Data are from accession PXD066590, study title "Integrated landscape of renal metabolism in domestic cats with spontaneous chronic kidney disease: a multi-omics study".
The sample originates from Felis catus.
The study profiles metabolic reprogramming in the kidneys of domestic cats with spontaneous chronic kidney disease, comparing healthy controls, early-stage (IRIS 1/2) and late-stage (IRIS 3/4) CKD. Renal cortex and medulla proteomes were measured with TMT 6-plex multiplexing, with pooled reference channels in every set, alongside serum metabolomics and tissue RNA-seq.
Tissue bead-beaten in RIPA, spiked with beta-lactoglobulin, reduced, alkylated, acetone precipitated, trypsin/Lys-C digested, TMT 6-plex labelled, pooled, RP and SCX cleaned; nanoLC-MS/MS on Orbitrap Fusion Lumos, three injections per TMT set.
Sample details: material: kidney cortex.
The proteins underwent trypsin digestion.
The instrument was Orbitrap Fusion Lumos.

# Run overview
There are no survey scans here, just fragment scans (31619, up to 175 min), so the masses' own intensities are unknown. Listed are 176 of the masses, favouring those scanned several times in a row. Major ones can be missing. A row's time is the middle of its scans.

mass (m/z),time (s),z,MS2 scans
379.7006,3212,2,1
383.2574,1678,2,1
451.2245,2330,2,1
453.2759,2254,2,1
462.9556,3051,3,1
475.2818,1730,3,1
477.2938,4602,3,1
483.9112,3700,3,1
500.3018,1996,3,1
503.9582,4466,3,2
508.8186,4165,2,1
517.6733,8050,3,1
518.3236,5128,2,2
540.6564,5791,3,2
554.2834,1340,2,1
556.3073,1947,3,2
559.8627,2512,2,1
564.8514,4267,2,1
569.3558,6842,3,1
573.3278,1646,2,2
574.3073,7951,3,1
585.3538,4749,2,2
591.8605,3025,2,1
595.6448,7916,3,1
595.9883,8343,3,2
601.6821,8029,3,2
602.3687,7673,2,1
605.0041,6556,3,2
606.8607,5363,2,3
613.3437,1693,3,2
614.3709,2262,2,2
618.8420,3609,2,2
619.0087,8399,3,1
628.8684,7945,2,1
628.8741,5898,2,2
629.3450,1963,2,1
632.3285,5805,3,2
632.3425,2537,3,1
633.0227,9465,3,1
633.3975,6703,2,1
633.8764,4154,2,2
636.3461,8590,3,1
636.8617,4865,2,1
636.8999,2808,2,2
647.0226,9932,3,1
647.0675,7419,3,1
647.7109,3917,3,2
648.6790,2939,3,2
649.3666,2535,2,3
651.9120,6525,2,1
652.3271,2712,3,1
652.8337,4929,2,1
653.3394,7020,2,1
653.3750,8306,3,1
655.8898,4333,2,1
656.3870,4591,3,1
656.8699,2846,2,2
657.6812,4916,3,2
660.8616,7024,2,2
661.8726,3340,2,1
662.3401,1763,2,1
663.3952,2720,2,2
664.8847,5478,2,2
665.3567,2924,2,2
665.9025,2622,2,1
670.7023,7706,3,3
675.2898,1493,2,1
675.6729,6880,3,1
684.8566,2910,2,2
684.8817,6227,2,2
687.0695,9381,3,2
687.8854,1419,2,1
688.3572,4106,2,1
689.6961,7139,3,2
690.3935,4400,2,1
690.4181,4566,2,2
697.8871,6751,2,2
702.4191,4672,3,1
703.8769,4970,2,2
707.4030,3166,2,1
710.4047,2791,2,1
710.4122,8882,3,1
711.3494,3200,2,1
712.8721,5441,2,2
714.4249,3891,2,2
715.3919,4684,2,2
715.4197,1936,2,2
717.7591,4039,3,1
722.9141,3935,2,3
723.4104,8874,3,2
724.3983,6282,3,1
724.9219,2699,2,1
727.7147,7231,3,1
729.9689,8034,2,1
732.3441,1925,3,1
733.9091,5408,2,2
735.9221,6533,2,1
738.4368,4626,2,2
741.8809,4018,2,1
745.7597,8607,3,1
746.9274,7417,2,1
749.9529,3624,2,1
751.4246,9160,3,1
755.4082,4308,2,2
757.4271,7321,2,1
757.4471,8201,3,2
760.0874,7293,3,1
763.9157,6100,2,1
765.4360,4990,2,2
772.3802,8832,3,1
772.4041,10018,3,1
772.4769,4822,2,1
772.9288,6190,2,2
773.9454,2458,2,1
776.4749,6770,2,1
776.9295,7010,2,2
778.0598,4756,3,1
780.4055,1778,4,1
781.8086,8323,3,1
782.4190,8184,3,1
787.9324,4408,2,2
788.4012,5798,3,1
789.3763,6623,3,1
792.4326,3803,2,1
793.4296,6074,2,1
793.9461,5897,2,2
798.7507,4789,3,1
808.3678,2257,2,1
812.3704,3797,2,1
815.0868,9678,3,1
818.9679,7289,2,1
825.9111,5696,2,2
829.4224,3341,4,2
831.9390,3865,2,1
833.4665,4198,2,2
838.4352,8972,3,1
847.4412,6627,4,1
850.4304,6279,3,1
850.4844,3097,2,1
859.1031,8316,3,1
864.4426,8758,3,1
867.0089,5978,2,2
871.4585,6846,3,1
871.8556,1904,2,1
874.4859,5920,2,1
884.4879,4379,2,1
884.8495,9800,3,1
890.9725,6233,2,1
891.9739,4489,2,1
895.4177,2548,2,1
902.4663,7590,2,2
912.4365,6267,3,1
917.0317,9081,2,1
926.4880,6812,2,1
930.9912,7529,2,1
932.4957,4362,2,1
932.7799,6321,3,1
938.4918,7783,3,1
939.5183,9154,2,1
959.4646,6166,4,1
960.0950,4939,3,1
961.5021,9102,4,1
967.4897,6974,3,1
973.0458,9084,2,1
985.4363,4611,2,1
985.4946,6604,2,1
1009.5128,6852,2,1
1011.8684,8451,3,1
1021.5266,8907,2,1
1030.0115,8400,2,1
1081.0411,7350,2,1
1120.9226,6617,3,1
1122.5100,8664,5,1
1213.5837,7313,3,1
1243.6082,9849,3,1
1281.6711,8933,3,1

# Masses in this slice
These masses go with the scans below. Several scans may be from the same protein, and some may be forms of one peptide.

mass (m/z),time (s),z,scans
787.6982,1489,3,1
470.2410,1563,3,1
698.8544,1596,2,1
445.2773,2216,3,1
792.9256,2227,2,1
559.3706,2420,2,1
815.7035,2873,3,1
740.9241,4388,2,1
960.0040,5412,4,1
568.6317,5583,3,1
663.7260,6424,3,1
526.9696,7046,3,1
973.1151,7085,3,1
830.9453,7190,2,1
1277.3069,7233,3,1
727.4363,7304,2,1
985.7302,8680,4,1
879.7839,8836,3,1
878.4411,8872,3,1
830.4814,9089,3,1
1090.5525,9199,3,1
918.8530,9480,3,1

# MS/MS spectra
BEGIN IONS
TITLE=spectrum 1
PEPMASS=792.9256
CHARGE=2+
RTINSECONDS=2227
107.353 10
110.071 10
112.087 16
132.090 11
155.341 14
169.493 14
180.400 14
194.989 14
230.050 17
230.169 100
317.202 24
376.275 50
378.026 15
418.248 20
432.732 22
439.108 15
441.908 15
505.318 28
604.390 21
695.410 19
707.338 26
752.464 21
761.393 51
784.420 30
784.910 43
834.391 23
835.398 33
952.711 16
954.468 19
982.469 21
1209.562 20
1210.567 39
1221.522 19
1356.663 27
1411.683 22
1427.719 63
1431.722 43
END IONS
Possible identities:
1. [TMT6plex]-STC[Carbamidomethyl]QQFVEK[TMT6plex] (confidence 99%)
Source protein: Small ribosomal subunit protein mS23 (MRPS23, A0ABI7ZQP7)
Peak labels: tag ion = 230.169, b1 = 317.202, y1 = 376.275, b2 = 418.248, y2 = 505.318, y3 = 604.390, prec-NH3++ = 784.420, b5 = 834.391, b8 = 1209.562

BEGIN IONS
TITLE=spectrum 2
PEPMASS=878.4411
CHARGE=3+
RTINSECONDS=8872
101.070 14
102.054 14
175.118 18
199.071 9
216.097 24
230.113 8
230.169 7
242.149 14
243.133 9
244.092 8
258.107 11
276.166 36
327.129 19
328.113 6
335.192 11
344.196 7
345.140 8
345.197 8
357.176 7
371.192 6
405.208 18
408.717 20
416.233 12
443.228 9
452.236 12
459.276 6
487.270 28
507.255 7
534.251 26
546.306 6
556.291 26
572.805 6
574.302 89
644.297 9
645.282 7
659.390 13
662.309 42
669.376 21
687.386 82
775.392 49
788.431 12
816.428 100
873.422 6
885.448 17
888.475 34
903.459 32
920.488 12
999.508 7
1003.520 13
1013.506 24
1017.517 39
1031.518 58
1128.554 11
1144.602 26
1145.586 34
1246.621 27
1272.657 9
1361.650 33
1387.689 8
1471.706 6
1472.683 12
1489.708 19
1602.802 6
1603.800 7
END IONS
Possible identities:
1. [TMT6plex]-DAASLESQLQDTQELLQEETR (confidence 99%)
Source protein: Myosin heavy chain 10 (MYH10, A0ABI7Z1Y0)
Peak labels: immonium Q = 101.070, immonium E = 102.054, y1 = 175.118, internal-SQ = 216.097, internal-TQ = 230.113, tag ion = 230.169, internal-QL = 242.149, internal-LE = 243.133, internal-QD = 244.092, internal-QE = 258.107, y2 = 276.166, internal-ESQ-H2O = 327.129, internal-ESQ = 345.140, b1 = 345.197, internal-LQD = 357.176, internal-QEL = 371.192, y3 = 405.208, b2 = 416.233, a3 = 459.276, b3 = 487.270, y4 = 534.251, a4 = 546.306, b4-H2O = 556.291, b4 = 574.302, y5-H2O = 644.297, y5-NH3 = 645.282, a5 = 659.390, y5 = 662.309, b5-H2O = 669.376, b5 = 687.386, y6 = 775.392, a6 = 788.431, b6 = 816.428, b7-H2O = 885.448, y7 = 888.475, b7 = 903.459, y8-H2O = 999.508, a8 = 1003.520, b8-H2O = 1013.506, y8 = 1017.517, b8 = 1031.518, y9-NH3 = 1128.554, b9 = 1144.602, y9 = 1145.586, y10 = 1246.621, b10 = 1272.657, y11 = 1361.650, b11 = 1387.689, b12-NH3 = 1471.706, y12-NH3 = 1472.683, y12 = 1489.708, y13 = 1602.802, y13 iso1 = 1603.800

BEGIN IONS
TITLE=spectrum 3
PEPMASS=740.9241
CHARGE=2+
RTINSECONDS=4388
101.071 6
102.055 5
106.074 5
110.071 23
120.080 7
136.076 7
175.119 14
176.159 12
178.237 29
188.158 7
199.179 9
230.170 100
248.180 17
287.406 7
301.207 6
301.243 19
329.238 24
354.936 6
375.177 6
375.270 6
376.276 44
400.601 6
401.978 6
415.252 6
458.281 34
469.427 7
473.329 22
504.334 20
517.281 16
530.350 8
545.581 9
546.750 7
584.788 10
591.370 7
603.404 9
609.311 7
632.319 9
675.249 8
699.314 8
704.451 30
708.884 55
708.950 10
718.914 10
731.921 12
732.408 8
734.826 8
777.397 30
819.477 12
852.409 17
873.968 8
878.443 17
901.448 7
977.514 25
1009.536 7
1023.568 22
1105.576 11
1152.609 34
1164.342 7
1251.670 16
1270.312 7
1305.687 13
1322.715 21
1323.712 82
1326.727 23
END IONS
Possible identities:
1. [TMT6plex]-VEGFDTVQK[TMT6plex] (confidence 99%)
Source protein: Perilipin (PLIN2, A0ABI7YFU1)
Peak labels: immonium Q = 101.071, immonium E = 102.055, immonium F = 120.080, tag ion = 230.170, a1 = 301.243, b1 = 329.238, y1 = 376.276, b2 = 458.281, y2 = 504.334, y3 = 603.404, y4 = 704.451, prec-H2O++ = 731.921, prec-NH3++ = 732.408, b5 = 777.397, y5 = 819.477, b6 = 878.443, b7 = 977.514, y7 = 1023.568, b8 = 1105.576, y8 = 1152.609

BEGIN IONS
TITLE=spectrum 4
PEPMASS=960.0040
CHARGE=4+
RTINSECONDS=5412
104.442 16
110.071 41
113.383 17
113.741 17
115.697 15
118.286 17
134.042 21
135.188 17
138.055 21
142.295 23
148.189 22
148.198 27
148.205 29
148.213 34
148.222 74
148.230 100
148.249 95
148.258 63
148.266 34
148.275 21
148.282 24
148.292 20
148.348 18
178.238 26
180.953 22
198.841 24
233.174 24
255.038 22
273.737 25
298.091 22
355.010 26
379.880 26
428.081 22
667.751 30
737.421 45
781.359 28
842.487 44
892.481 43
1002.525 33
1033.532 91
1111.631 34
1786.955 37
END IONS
Possible identities:
1. [TMT6plex]-SQTVLEN[Deamidated]NK[TMT6plex]PLPEALQGQHMEPSEEQSK[TMT6plex] (confidence 30%)
Source protein: Small ribosomal subunit protein mS23 (MRPS23, A0ABI7ZQP7), if the peptide is right
Peak labels: immonium H = 110.071, b9++ = 737.421, b11++ = 842.487, b20+++ = 892.481, b7 = 1002.525, y7 = 1033.532, b16++ = 1111.631

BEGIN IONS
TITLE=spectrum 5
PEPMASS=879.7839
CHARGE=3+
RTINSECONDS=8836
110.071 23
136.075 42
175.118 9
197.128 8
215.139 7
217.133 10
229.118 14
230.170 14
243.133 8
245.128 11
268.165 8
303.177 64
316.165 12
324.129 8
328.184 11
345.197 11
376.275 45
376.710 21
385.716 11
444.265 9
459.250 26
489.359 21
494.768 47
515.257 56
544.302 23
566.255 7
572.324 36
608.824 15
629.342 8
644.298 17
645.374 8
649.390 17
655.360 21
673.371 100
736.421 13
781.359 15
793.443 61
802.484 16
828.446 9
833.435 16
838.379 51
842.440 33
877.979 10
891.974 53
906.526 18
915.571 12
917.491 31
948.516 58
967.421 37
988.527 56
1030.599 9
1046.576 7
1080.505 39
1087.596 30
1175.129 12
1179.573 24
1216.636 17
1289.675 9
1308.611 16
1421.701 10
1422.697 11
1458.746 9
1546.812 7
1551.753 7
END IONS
Possible identities:
1. [TMT6plex]-DVQTPFAVELEVLEGHEPDAGR (confidence 99%)
Source protein: Acyl-CoA thioesterase 2 (LOC101092274, A0ABI8A1C5)
Peak labels: immonium H = 110.071, y1 = 175.118, internal-EL-CO = 215.139, internal-PF-CO = 217.133, internal-VE = 229.118, tag ion = 230.170, internal-EL = 243.133, internal-PF = 245.128, y3 = 303.177, internal-PFA = 316.165, internal-EGH = 324.129, b1 = 345.197, b2 = 444.265, y5 = 515.257, b3 = 572.324, y6 = 644.298, a4 = 645.374, b4-H2O = 655.360, b4 = 673.371, y7 = 781.359, y8 = 838.379, b6 = 917.491, y9 = 967.421, b7 = 988.527, y10 = 1080.505, b8 = 1087.596, y11 = 1179.573, b9 = 1216.636, y12 = 1308.611, y13 = 1421.701, y13 iso1 = 1422.697

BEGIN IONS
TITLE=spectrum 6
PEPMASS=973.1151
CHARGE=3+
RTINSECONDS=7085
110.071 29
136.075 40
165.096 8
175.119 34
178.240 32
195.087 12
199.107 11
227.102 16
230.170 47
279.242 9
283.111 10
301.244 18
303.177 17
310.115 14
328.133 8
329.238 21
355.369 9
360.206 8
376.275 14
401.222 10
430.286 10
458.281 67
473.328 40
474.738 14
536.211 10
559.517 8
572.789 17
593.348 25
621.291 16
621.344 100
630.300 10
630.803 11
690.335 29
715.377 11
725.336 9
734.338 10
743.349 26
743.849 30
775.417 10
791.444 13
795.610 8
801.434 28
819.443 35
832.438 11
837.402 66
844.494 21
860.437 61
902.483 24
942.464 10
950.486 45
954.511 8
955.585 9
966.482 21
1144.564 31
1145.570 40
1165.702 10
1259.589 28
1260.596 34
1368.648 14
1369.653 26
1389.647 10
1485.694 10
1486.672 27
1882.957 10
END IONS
Possible identities: unidentified

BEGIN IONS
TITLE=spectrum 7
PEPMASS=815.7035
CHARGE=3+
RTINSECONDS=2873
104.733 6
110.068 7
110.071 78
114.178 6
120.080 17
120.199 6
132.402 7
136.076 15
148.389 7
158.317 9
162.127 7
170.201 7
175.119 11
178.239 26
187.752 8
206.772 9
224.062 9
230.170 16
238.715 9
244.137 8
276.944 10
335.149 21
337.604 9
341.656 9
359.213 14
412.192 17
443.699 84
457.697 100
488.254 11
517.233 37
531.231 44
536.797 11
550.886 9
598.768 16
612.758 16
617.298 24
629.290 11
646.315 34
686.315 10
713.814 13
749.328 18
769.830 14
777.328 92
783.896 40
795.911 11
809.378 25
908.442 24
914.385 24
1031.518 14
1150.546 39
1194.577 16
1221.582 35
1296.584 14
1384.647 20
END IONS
Possible identities:
1. [TMT6plex]-EEEC[Carbamidomethyl]HFYAGGQVYPGETSR (confidence 99%)
Source protein: thioredoxin-dependent peroxiredoxin (PRDX4, A0ABI7W0Z5)
Peak labels: immonium H = 110.071, immonium F = 120.080, immonium Y = 136.076, y1 = 175.119, tag ion = 230.170, b1 = 359.213, b5++ = 457.697, b2 = 488.254, b6++ = 531.231, b7++ = 612.758, b3 = 617.298, y6-NH3 = 629.290, y6 = 646.315, a4 = 749.328, b4 = 777.328, y7 = 809.378, y8 = 908.442, b5 = 914.385, y11 = 1150.546, y12 = 1221.582, y13 = 1384.647

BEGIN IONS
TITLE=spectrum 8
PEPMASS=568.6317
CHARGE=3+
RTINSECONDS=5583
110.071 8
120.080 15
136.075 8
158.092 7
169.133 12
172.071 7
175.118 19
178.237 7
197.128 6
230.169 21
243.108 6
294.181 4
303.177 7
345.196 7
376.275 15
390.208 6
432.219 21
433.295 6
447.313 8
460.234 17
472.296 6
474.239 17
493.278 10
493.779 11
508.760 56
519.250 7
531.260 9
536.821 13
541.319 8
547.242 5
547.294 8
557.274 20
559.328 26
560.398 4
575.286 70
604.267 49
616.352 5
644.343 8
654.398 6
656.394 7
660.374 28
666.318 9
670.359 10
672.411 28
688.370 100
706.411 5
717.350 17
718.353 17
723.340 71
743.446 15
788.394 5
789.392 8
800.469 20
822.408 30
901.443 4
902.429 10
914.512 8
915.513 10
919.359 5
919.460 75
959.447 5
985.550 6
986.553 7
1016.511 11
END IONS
Possible identities:
1. [TMT6plex]-DETLPPVGFEQSR (confidence 99%)
Source protein: Acyl-CoA thioesterase 2 (LOC101092274, A0ABI8A1C5)
Peak labels: immonium F = 120.080, y1-NH3 = 158.092, internal-PV-CO = 169.133, y1 = 175.118, internal-PV = 197.128, tag ion = 230.169, internal-PPV = 294.181, b1 = 345.196, y3 = 390.208, y8++ = 460.234, b2 = 474.239, y9++ = 508.760, y4 = 519.250, a3 = 547.294, b3-H2O = 557.274, b3 = 575.286, a4 = 660.374, y5 = 666.318, b4-H2O = 670.359, b4 = 688.370, y6 = 723.340, y7 = 822.408, y8-H2O = 901.443, y8-NH3 = 902.429, y8 = 919.460, y9 = 1016.511

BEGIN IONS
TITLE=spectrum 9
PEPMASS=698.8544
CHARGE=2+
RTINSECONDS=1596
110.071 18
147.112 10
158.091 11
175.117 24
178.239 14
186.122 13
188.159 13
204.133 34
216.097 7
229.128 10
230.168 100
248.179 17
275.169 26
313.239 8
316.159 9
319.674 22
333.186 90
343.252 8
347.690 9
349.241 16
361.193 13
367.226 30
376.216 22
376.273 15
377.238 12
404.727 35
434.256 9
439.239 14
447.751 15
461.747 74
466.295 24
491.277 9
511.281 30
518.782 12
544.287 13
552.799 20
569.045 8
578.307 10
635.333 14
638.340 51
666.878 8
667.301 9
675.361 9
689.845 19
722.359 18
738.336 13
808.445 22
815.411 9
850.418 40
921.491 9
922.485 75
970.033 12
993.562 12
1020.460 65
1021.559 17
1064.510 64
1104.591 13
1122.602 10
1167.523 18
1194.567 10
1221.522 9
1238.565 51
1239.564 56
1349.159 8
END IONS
Possible identities:
1. [TMT6plex]-FGGSGSQVDSAR (confidence 99%)
Source protein: 26S proteasome non-ATPase regulatory subunit 2 (PSMD2, A0ABI7YNY0)
Peak labels: y1-NH3 = 158.091, y1 = 175.117, y2-NH3 = 229.128, tag ion = 230.168, y3-NH3 = 316.159, y3 = 333.186, a1 = 349.241, b1 = 377.238, b2 = 434.256, b3 = 491.277, b4 = 578.307, b5 = 635.333, prec-H2O++ = 689.845, b6 = 722.359, b7 = 850.418, y11 = 1020.460, b9 = 1064.510

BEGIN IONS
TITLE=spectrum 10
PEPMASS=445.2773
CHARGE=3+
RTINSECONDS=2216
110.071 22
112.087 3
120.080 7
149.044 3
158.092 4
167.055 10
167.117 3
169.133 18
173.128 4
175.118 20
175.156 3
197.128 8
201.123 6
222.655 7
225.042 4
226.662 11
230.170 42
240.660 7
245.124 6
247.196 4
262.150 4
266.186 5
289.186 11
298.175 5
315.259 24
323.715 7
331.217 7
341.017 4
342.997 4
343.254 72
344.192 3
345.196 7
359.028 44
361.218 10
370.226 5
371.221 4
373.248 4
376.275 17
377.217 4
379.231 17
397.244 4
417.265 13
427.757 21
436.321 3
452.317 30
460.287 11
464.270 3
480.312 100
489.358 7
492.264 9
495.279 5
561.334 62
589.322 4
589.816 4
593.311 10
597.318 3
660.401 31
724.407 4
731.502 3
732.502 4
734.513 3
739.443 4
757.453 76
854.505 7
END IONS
Possible identities:
1. [TMT6plex]-LHPPVTVVSR (confidence 99%)
Source protein: Cytochrome P450 family 4 subfamily F member 3 (CYP4F3, A0ABI8AG90)
Peak labels: immonium H = 110.071, immonium R-NH3 = 112.087, y1-NH3 = 158.092, internal-PV-CO = 169.133, internal-VT-CO = 173.128, y1 = 175.118, internal-PV = 197.128, internal-VT = 201.123, tag ion = 230.170, b2++ = 240.660, y2-NH3 = 245.124, y2 = 262.150, b3++ = 289.186, internal-PVT = 298.175, a1 = 315.259, b1 = 343.254, y3-NH3 = 344.192, y3 = 361.218, y7-H2O++ = 370.226, y7++ = 379.231, internal-PVTV = 397.244, y8++ = 427.757, a2 = 452.317, y4 = 460.287, b2 = 480.312, y5 = 561.334, y6 = 660.401, y7-H2O = 739.443, y7 = 757.453, y8 = 854.505

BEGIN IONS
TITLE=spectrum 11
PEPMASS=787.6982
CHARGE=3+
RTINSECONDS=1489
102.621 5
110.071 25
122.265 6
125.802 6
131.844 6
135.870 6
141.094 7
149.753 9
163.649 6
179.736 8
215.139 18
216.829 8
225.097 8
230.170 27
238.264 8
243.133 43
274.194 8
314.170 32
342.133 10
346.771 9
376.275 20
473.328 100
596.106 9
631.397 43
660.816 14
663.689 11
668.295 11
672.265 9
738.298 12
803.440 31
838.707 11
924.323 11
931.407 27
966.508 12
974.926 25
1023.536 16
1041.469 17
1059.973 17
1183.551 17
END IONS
Possible identities:
1. LEAVSHASDMHC[Carbamidomethyl]GYGDSAPK[TMT6plex] (confidence 99%)
Source protein: Adenylyl cyclase-associated protein (CAP1, A0ABI8AJ08)
Peak labels: immonium H = 110.071, a2 = 215.139, internal-SH = 225.097, tag ion = 230.170, b2 = 243.133, b3 = 314.170, y1 = 376.275, y2 = 473.328, y4 = 631.397, y10++ = 660.816, y6 = 803.440, y15++ = 931.407, y7 = 966.508, y16++ = 974.926, y8 = 1023.536, b10 = 1041.469, y18++ = 1059.973, y9 = 1183.551

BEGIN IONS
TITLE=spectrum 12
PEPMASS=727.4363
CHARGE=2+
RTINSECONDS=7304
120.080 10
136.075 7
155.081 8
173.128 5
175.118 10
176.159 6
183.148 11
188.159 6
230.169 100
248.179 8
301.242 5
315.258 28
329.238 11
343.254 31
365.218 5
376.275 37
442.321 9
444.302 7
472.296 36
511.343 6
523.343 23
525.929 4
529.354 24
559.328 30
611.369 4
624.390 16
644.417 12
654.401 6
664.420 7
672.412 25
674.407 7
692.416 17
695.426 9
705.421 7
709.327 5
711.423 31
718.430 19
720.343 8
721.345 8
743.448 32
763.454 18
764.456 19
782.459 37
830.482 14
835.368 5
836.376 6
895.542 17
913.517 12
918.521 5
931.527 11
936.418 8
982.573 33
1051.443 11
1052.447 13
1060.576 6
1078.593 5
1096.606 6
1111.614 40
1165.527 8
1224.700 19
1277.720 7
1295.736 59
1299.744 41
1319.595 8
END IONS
Possible identities: none found

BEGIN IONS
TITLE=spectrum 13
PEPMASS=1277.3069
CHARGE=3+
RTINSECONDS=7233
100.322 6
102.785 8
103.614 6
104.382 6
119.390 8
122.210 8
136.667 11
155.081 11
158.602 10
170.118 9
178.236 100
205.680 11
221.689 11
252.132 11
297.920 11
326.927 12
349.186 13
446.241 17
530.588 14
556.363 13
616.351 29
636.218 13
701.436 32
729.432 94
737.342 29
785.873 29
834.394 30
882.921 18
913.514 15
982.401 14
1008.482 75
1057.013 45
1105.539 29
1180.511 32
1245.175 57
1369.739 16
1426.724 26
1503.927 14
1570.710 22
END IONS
Possible identities:
1. [TMT6plex]-ELSGLPSGPSAGSGPPPPPPGPPPPPVPTSSGSDESASR (confidence 90%)
Source protein: Adenylyl cyclase-associated protein (CAP1, A0ABI8AJ08)
Peak labels: internal-GP = 155.081, internal-GPP = 252.132, internal-GPPP = 349.186, internal-PPPPG = 446.241, b4 = 616.351, a5 = 701.436, b5 = 729.432, y15++ = 737.342, y16++ = 785.873, y17++ = 834.394, y18++ = 882.921, b7 = 913.514, y10 = 982.401, y21++ = 1008.482, y22++ = 1057.013, y23++ = 1105.539, y12 = 1180.511, b14 = 1426.724, y16 = 1570.710

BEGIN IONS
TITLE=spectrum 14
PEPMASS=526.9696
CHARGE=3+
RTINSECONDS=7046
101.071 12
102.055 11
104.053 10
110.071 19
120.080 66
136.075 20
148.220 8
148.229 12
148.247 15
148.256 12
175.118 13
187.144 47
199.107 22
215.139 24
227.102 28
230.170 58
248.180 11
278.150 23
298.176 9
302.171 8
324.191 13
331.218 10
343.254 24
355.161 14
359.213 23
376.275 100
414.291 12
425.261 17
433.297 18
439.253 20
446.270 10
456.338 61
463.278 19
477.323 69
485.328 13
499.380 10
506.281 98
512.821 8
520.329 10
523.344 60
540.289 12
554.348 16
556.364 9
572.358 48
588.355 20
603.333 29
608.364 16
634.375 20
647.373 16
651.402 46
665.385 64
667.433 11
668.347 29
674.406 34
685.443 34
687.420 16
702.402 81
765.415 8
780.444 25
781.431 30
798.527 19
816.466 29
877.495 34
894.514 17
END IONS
Possible identities:
1. [TMT6plex]-EFPVPEQFK[TMT6plex] (confidence 99%)
Source protein: Adenylyl cyclase-associated protein (CAP1, A0ABI8AJ08)
Peak labels: immonium Q = 101.071, immonium E = 102.055, immonium F = 120.080, tag ion = 230.170, a1 = 331.218, internal-PEQ = 355.161, b1 = 359.213, y1 = 376.275, y5++ = 439.253, b2 = 506.281, y2 = 523.344, b3 = 603.333, y3-NH3 = 634.375, y3 = 651.402, a4 = 674.406, b4 = 702.402, y4 = 780.444, y5 = 877.495
Further peaks fit a co-eluting peptide: [TMT6plex]-ALASILLQDHIR [z=3] - y1 = 175.118, b2 = 414.291, y3 = 425.261, b3 = 485.328, y4 = 540.289, b4 = 572.358, y5 = 668.347, b5 = 685.443, y6 = 781.431, b6 = 798.527, y7 = 894.514

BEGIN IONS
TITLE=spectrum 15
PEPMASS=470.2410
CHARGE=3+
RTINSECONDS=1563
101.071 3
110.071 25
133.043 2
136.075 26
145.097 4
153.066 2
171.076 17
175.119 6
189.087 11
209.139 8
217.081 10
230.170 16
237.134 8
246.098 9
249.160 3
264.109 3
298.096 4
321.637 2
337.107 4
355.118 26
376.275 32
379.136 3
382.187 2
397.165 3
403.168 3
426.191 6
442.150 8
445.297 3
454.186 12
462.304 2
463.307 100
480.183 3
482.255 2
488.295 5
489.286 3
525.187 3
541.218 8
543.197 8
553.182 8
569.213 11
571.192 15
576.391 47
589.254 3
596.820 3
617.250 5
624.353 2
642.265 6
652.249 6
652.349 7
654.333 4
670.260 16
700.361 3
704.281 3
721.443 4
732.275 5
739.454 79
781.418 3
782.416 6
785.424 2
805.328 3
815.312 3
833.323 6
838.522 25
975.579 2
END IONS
Possible identities:
1. TDGC[Carbamidomethyl]HVYLSK[TMT6plex] (confidence 99%)
Source protein: Adenylyl cyclase-associated protein (CAP1, A0ABI8AJ08)
Peak labels: immonium H = 110.071, immonium C(cam) = 133.043, immonium Y = 136.075, a2 = 189.087, internal-HV-CO = 209.139, b2 = 217.081, tag ion = 230.170, internal-HV = 237.134, internal-C[Carbamidomethyl]H = 298.096, internal-GC[Carbamidomethyl]H = 355.118, y1 = 376.275, internal-C[Carbamidomethyl]HV = 397.165, y2-H2O = 445.297, internal-GC[Carbamidomethyl]HV = 454.186, y2 = 463.307, y6++ = 488.295, a5 = 543.197, b5-H2O = 553.182, b5 = 571.192, y3 = 576.391, y8++ = 596.820, a6 = 642.265, b6-H2O = 652.249, y9++ = 654.333, b6 = 670.260, y4-H2O = 721.443, y4 = 739.454, a7 = 805.328, b7-H2O = 815.312, b7 = 833.323, y5 = 838.522, y6 = 975.579

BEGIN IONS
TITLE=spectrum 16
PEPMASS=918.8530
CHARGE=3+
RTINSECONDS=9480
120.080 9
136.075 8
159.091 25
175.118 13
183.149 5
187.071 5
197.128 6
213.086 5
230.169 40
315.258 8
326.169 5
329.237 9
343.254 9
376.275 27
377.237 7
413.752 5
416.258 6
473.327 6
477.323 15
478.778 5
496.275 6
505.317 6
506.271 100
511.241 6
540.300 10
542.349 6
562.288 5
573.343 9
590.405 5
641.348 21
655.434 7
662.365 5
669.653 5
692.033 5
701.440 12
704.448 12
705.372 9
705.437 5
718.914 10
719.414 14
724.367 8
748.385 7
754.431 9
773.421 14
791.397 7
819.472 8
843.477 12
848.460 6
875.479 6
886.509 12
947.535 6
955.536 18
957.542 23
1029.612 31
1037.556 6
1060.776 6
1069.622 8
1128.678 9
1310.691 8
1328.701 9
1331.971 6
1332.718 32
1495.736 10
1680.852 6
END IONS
Possible identities:
1. [TMT6plex]-VVNLNGELGDSWIVPLDNLTK[TMT6plex] (confidence 99%)
Source protein: Podocalyxin (PODXL, A0ABI7WQR9)
Peak labels: immonium W = 159.091, tag ion = 230.169, internal-PLD = 326.169, b1 = 329.237, y1 = 376.275, y2 = 477.323, b3 = 542.349, y3 = 590.405, b4 = 655.434, y4 = 704.448, y5 = 819.472, b7 = 955.536, y7 = 1029.612, y8 = 1128.678

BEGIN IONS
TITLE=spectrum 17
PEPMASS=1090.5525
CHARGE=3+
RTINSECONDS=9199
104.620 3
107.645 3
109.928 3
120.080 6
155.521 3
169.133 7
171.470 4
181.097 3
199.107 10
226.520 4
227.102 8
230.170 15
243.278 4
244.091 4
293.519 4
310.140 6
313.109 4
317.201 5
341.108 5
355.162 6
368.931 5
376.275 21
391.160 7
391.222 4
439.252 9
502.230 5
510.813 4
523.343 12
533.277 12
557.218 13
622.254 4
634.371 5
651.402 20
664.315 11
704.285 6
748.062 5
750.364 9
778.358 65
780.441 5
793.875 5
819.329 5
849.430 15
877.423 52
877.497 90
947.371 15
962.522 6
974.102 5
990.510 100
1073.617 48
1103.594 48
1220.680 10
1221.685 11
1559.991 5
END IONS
Against scan 14, the neutral mass is about 1690.75 Da heavier. The peaks in common include that scan's y1, y2, y3, y4, y5 and y5++.
Possible identities:
1. [TMT6plex]-SSEMNVLIPTEGGDFNEFPVPEQFK[TMT6plex] (confidence 99%)
Source protein: Adenylyl cyclase-associated protein (CAP1, A0ABI8AJ08)
Peak labels: immonium F = 120.080, internal-PT-H2O = 181.097, internal-PT = 199.107, internal-PE = 227.102, tag ion = 230.170, internal-NE = 244.091, b1 = 317.201, internal-PEQ = 355.162, y1 = 376.275, internal-FNE = 391.160, y5++ = 439.252, internal-PEQF = 502.230, y2 = 523.343, b3 = 533.277, internal-PTEGGD = 557.218, y3-NH3 = 634.371, y3 = 651.402, b4 = 664.315, a5 = 750.364, b5 = 778.358, y4 = 780.441, a6 = 849.430, b6 = 877.423, y5 = 877.497, b7 = 990.510, y7 = 1073.617, b8 = 1103.594, y8 = 1220.680, y8 iso1 = 1221.685

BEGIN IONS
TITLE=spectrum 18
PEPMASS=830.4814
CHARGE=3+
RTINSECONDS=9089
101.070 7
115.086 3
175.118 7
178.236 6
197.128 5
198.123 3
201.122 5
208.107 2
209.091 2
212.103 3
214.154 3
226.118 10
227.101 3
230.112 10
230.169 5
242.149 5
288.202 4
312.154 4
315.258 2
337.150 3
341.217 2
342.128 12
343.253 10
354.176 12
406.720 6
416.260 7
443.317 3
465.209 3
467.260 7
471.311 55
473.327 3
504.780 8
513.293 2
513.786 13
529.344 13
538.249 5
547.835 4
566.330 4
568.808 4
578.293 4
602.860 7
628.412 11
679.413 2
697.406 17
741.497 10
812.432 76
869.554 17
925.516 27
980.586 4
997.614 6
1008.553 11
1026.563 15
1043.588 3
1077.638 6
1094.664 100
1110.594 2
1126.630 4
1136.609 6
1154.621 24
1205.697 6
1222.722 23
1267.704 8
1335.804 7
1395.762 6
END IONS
Possible identities:
1. [TMT6plex]-LQPEDITQIQPQQLVLQLR (confidence 99%)
Source protein: Integrin beta-1 (ITGB1, P53713)
Peak labels: immonium Q = 101.070, y1 = 175.118, internal-QP-CO = 198.123, internal-PE-H2O = 209.091, internal-TQ-H2O = 212.103, internal-QI-CO = 214.154, internal-QP = 226.118, internal-PE = 227.101, internal-TQ = 230.112, tag ion = 230.169, internal-QI = 242.149, y2 = 288.202, a1 = 315.258, internal-QLV = 341.217, internal-PED = 342.128, b1 = 343.253, internal-QPQ = 354.176, y3 = 416.260, a2 = 443.317, internal-QIQP = 467.260, b2 = 471.311, y4 = 529.344, y9++ = 547.835, internal-PQQLV = 566.330, y5 = 628.412, internal-PQQLVL = 679.413, b4 = 697.406, y6 = 741.497, b5 = 812.432, y7 = 869.554, b6 = 925.516, y8-NH3 = 980.586, y8 = 997.614, b7-H2O = 1008.553, b7 = 1026.563, y9-NH3 = 1077.638, y9 = 1094.664, a8 = 1126.630, b8-H2O = 1136.609, b8 = 1154.621, y10-NH3 = 1205.697, y10 = 1222.722, b9 = 1267.704, y11 = 1335.804, b10 = 1395.762

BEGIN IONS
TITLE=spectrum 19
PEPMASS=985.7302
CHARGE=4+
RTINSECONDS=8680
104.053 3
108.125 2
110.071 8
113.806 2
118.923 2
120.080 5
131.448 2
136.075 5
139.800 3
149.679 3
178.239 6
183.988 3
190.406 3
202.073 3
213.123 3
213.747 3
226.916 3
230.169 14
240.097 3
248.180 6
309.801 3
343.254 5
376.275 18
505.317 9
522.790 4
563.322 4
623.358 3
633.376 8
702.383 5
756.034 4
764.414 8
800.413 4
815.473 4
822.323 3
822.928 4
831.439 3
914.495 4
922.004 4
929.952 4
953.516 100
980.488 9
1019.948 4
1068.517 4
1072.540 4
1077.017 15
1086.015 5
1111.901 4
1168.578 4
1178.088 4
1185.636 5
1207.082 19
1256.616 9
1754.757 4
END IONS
Possible identities:
1. [TMT6plex]-LTEELQTVENGYHDNPTLEVMETSSEMQEK[TMT6plex] (confidence 90%)
Source protein: Podocalyxin (PODXL, A0ABI7WQR9)
Peak labels: immonium M = 104.053, immonium H = 110.071, immonium Y = 136.075, tag ion = 230.169, b1 = 343.254, y1 = 376.275, y2 = 505.317, y3 = 633.376, b4 = 702.383, y4 = 764.414, b5 = 815.473, b14++ = 929.952, y6 = 980.488, b17-H2O++ = 1077.017, b17++ = 1086.015, y8 = 1168.578, b19++ = 1207.082, b20++ = 1256.616

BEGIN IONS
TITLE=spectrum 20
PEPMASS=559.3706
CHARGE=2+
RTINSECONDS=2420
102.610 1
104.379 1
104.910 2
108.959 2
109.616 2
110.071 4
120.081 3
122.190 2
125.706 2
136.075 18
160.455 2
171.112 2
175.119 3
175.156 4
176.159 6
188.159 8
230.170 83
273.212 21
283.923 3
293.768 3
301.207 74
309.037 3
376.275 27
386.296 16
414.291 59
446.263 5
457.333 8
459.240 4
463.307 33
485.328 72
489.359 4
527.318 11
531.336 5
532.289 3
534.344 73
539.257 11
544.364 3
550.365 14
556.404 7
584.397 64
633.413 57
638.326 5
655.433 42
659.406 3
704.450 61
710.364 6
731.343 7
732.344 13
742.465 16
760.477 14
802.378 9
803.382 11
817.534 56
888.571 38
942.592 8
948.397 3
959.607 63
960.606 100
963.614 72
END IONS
Possible identities:
1. [TMT6plex]-ALAVASK[TMT6plex] (confidence 99%)
Source protein: Myosin heavy chain 10 (MYH10, A0ABI7Z1Y0)
Peak labels: internal-AV = 171.112, tag ion = 230.170, a1 = 273.212, b1 = 301.207, y1 = 376.275, a2 = 386.296, b2 = 414.291, a3 = 457.333, y2 = 463.307, b3 = 485.328, y3 = 534.344, prec-H2O++ = 550.365, a4 = 556.404, b4 = 584.397, y4 = 633.413, b5 = 655.433, y5 = 704.450, b6 = 742.465, y6 = 817.534

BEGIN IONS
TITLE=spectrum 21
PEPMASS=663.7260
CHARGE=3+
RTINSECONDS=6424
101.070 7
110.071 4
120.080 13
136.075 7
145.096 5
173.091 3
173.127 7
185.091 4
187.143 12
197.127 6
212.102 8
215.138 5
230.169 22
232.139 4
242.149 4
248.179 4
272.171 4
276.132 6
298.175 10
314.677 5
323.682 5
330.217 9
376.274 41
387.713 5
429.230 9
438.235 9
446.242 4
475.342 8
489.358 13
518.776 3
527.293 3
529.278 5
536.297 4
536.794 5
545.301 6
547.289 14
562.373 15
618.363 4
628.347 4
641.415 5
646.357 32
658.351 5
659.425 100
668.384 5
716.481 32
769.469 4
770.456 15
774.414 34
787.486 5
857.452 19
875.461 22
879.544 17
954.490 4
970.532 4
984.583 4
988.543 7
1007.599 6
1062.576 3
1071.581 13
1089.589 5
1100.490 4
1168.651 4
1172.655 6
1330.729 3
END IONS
Possible identities:
1. [TMT6plex]-DTTVQTLTLQPSVK[TMT6plex] (confidence 99%)
Source protein: VWFA domain-containing protein (VWA8, A0ABI7Y807)
Peak labels: immonium Q = 101.070, internal-PS = 185.091, internal-TL-CO = 187.143, internal-TL-H2O = 197.127, internal-TL = 215.138, tag ion = 230.169, internal-LQ = 242.149, y4++ = 330.217, y1 = 376.274, b2 = 446.242, y2 = 475.342, b3-H2O = 529.278, b3 = 547.289, y3 = 562.373, a4 = 618.363, b4-H2O = 628.347, y4-H2O = 641.415, b4 = 646.357, y4 = 659.425, y5-H2O = 769.469, y5-NH3 = 770.456, b5 = 774.414, y5 = 787.486, b6-H2O = 857.452, b6 = 875.461, b7-H2O = 970.532, y7-NH3 = 984.583, b7 = 988.543, b8-H2O = 1071.581, b8 = 1089.589, b10 = 1330.729

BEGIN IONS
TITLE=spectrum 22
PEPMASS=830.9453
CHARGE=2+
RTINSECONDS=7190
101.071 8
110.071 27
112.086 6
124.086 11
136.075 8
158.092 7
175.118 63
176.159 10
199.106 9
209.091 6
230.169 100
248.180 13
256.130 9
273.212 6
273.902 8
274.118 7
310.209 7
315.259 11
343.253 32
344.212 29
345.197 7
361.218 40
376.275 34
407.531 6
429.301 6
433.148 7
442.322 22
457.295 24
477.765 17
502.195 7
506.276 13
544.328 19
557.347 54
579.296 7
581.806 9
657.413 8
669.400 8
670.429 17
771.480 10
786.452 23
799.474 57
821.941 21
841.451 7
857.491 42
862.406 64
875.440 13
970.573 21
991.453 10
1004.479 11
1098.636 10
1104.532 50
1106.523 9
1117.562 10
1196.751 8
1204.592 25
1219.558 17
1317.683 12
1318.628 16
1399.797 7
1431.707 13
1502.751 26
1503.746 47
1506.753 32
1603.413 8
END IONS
Possible identities:
1. [TMT6plex]-NLSLEAIQLC[Carbamidomethyl]DR (confidence 99%)
Source protein: Fibronectin type-III domain-containing protein (PHYHIPL, A0ABI7XZC2)
Peak labels: immonium Q = 101.071, immonium R-NH3 = 112.086, y1-NH3 = 158.092, y1 = 175.118, tag ion = 230.169, b1 = 344.212, a2 = 429.301, y3-NH3 = 433.148, b2 = 457.295, b3 = 544.328, b4 = 657.413, b5 = 786.452, prec-H2O++ = 821.941, b6 = 857.491, y7 = 875.440, b7 = 970.573, y8 = 1004.479, b8 = 1098.636, y9 = 1117.562, y10 = 1204.592, y11 = 1317.683

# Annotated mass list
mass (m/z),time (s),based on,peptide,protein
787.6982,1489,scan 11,LEAVSHASDMHC[Carbamidomethyl]GYGDSAPK[TMT6plex],CAP1
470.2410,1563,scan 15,TDGC[Carbamidomethyl]HVYLSK[TMT6plex],CAP1
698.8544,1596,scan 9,[TMT6plex]-FGGSGSQVDSAR,PSMD2
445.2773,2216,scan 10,[TMT6plex]-LHPPVTVVSR,CYP4F3
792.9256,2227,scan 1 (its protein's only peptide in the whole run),[TMT6plex]-STC[Carbamidomethyl]QQFVEK[TMT6plex],MRPS23 (rests on one peptide)
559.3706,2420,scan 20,[TMT6plex]-ALAVASK[TMT6plex],MYH10
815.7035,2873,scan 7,[TMT6plex]-EEEC[Carbamidomethyl]HFYAGGQVYPGETSR,PRDX4
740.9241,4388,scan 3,[TMT6plex]-VEGFDTVQK[TMT6plex],PLIN2
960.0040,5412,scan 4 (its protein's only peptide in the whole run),[TMT6plex]-SQTVLEN[Deamidated]NK[TMT6plex]PLPEALQGQHMEPSEEQSK[TMT6plex] (only a guess),"MRPS23, if the peptide is right (rests on one peptide)"
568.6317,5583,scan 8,[TMT6plex]-DETLPPVGFEQSR,Acyl-CoA thioesterase 2 (A0ABI8A1C5)
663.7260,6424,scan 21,[TMT6plex]-DTTVQTLTLQPSVK[TMT6plex],VWA8
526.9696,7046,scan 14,[TMT6plex]-EFPVPEQFK[TMT6plex],CAP1
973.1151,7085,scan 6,unlabelled,-
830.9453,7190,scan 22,[TMT6plex]-NLSLEAIQLC[Carbamidomethyl]DR,PHYHIPL
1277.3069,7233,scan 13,[TMT6plex]-ELSGLPSGPSAGSGPPPPPPGPPPPPVPTSSGSDESASR,CAP1
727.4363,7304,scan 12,unlabelled,-
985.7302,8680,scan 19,[TMT6plex]-LTEELQTVENGYHDNPTLEVMETSSEMQEK[TMT6plex],PODXL
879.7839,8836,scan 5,[TMT6plex]-DVQTPFAVELEVLEGHEPDAGR,Acyl-CoA thioesterase 2 (A0ABI8A1C5)
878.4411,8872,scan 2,[TMT6plex]-DAASLESQLQDTQELLQEETR,MYH10
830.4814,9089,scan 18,[TMT6plex]-LQPEDITQIQPQQLVLQLR,ITGB1
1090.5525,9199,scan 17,[TMT6plex]-SSEMNVLIPTEGGDFNEFPVPEQFK[TMT6plex],CAP1
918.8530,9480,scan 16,[TMT6plex]-VVNLNGELGDSWIVPLDNLTK[TMT6plex],PODXL

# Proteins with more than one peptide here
- Scans 2 and 20: 2 peptides of Myosin heavy chain 10 (MYH10, A0ABI7Z1Y0). These scans cover residues 1330-1350 and 1634-1640 of its 2026 residues.
- Scans 5 and 8: 2 peptides of Acyl-CoA thioesterase 2 (LOC101092274, A0ABI8A1C5). These scans cover residues 135-156 and 307-319 of its 457 residues.
- Scans 11, 13, 14, 15 and 17: 5 peptides of Adenylyl cyclase-associated protein (CAP1, A0ABI8AJ08). These scans cover residues 22-41, 220-258, 417-426 and 438-462 of its 479 residues.
- Scans 16 and 19: 2 peptides of Podocalyxin (PODXL, A0ABI7WQR9). These scans cover residues 516-545 and 547-567 of its 578 residues.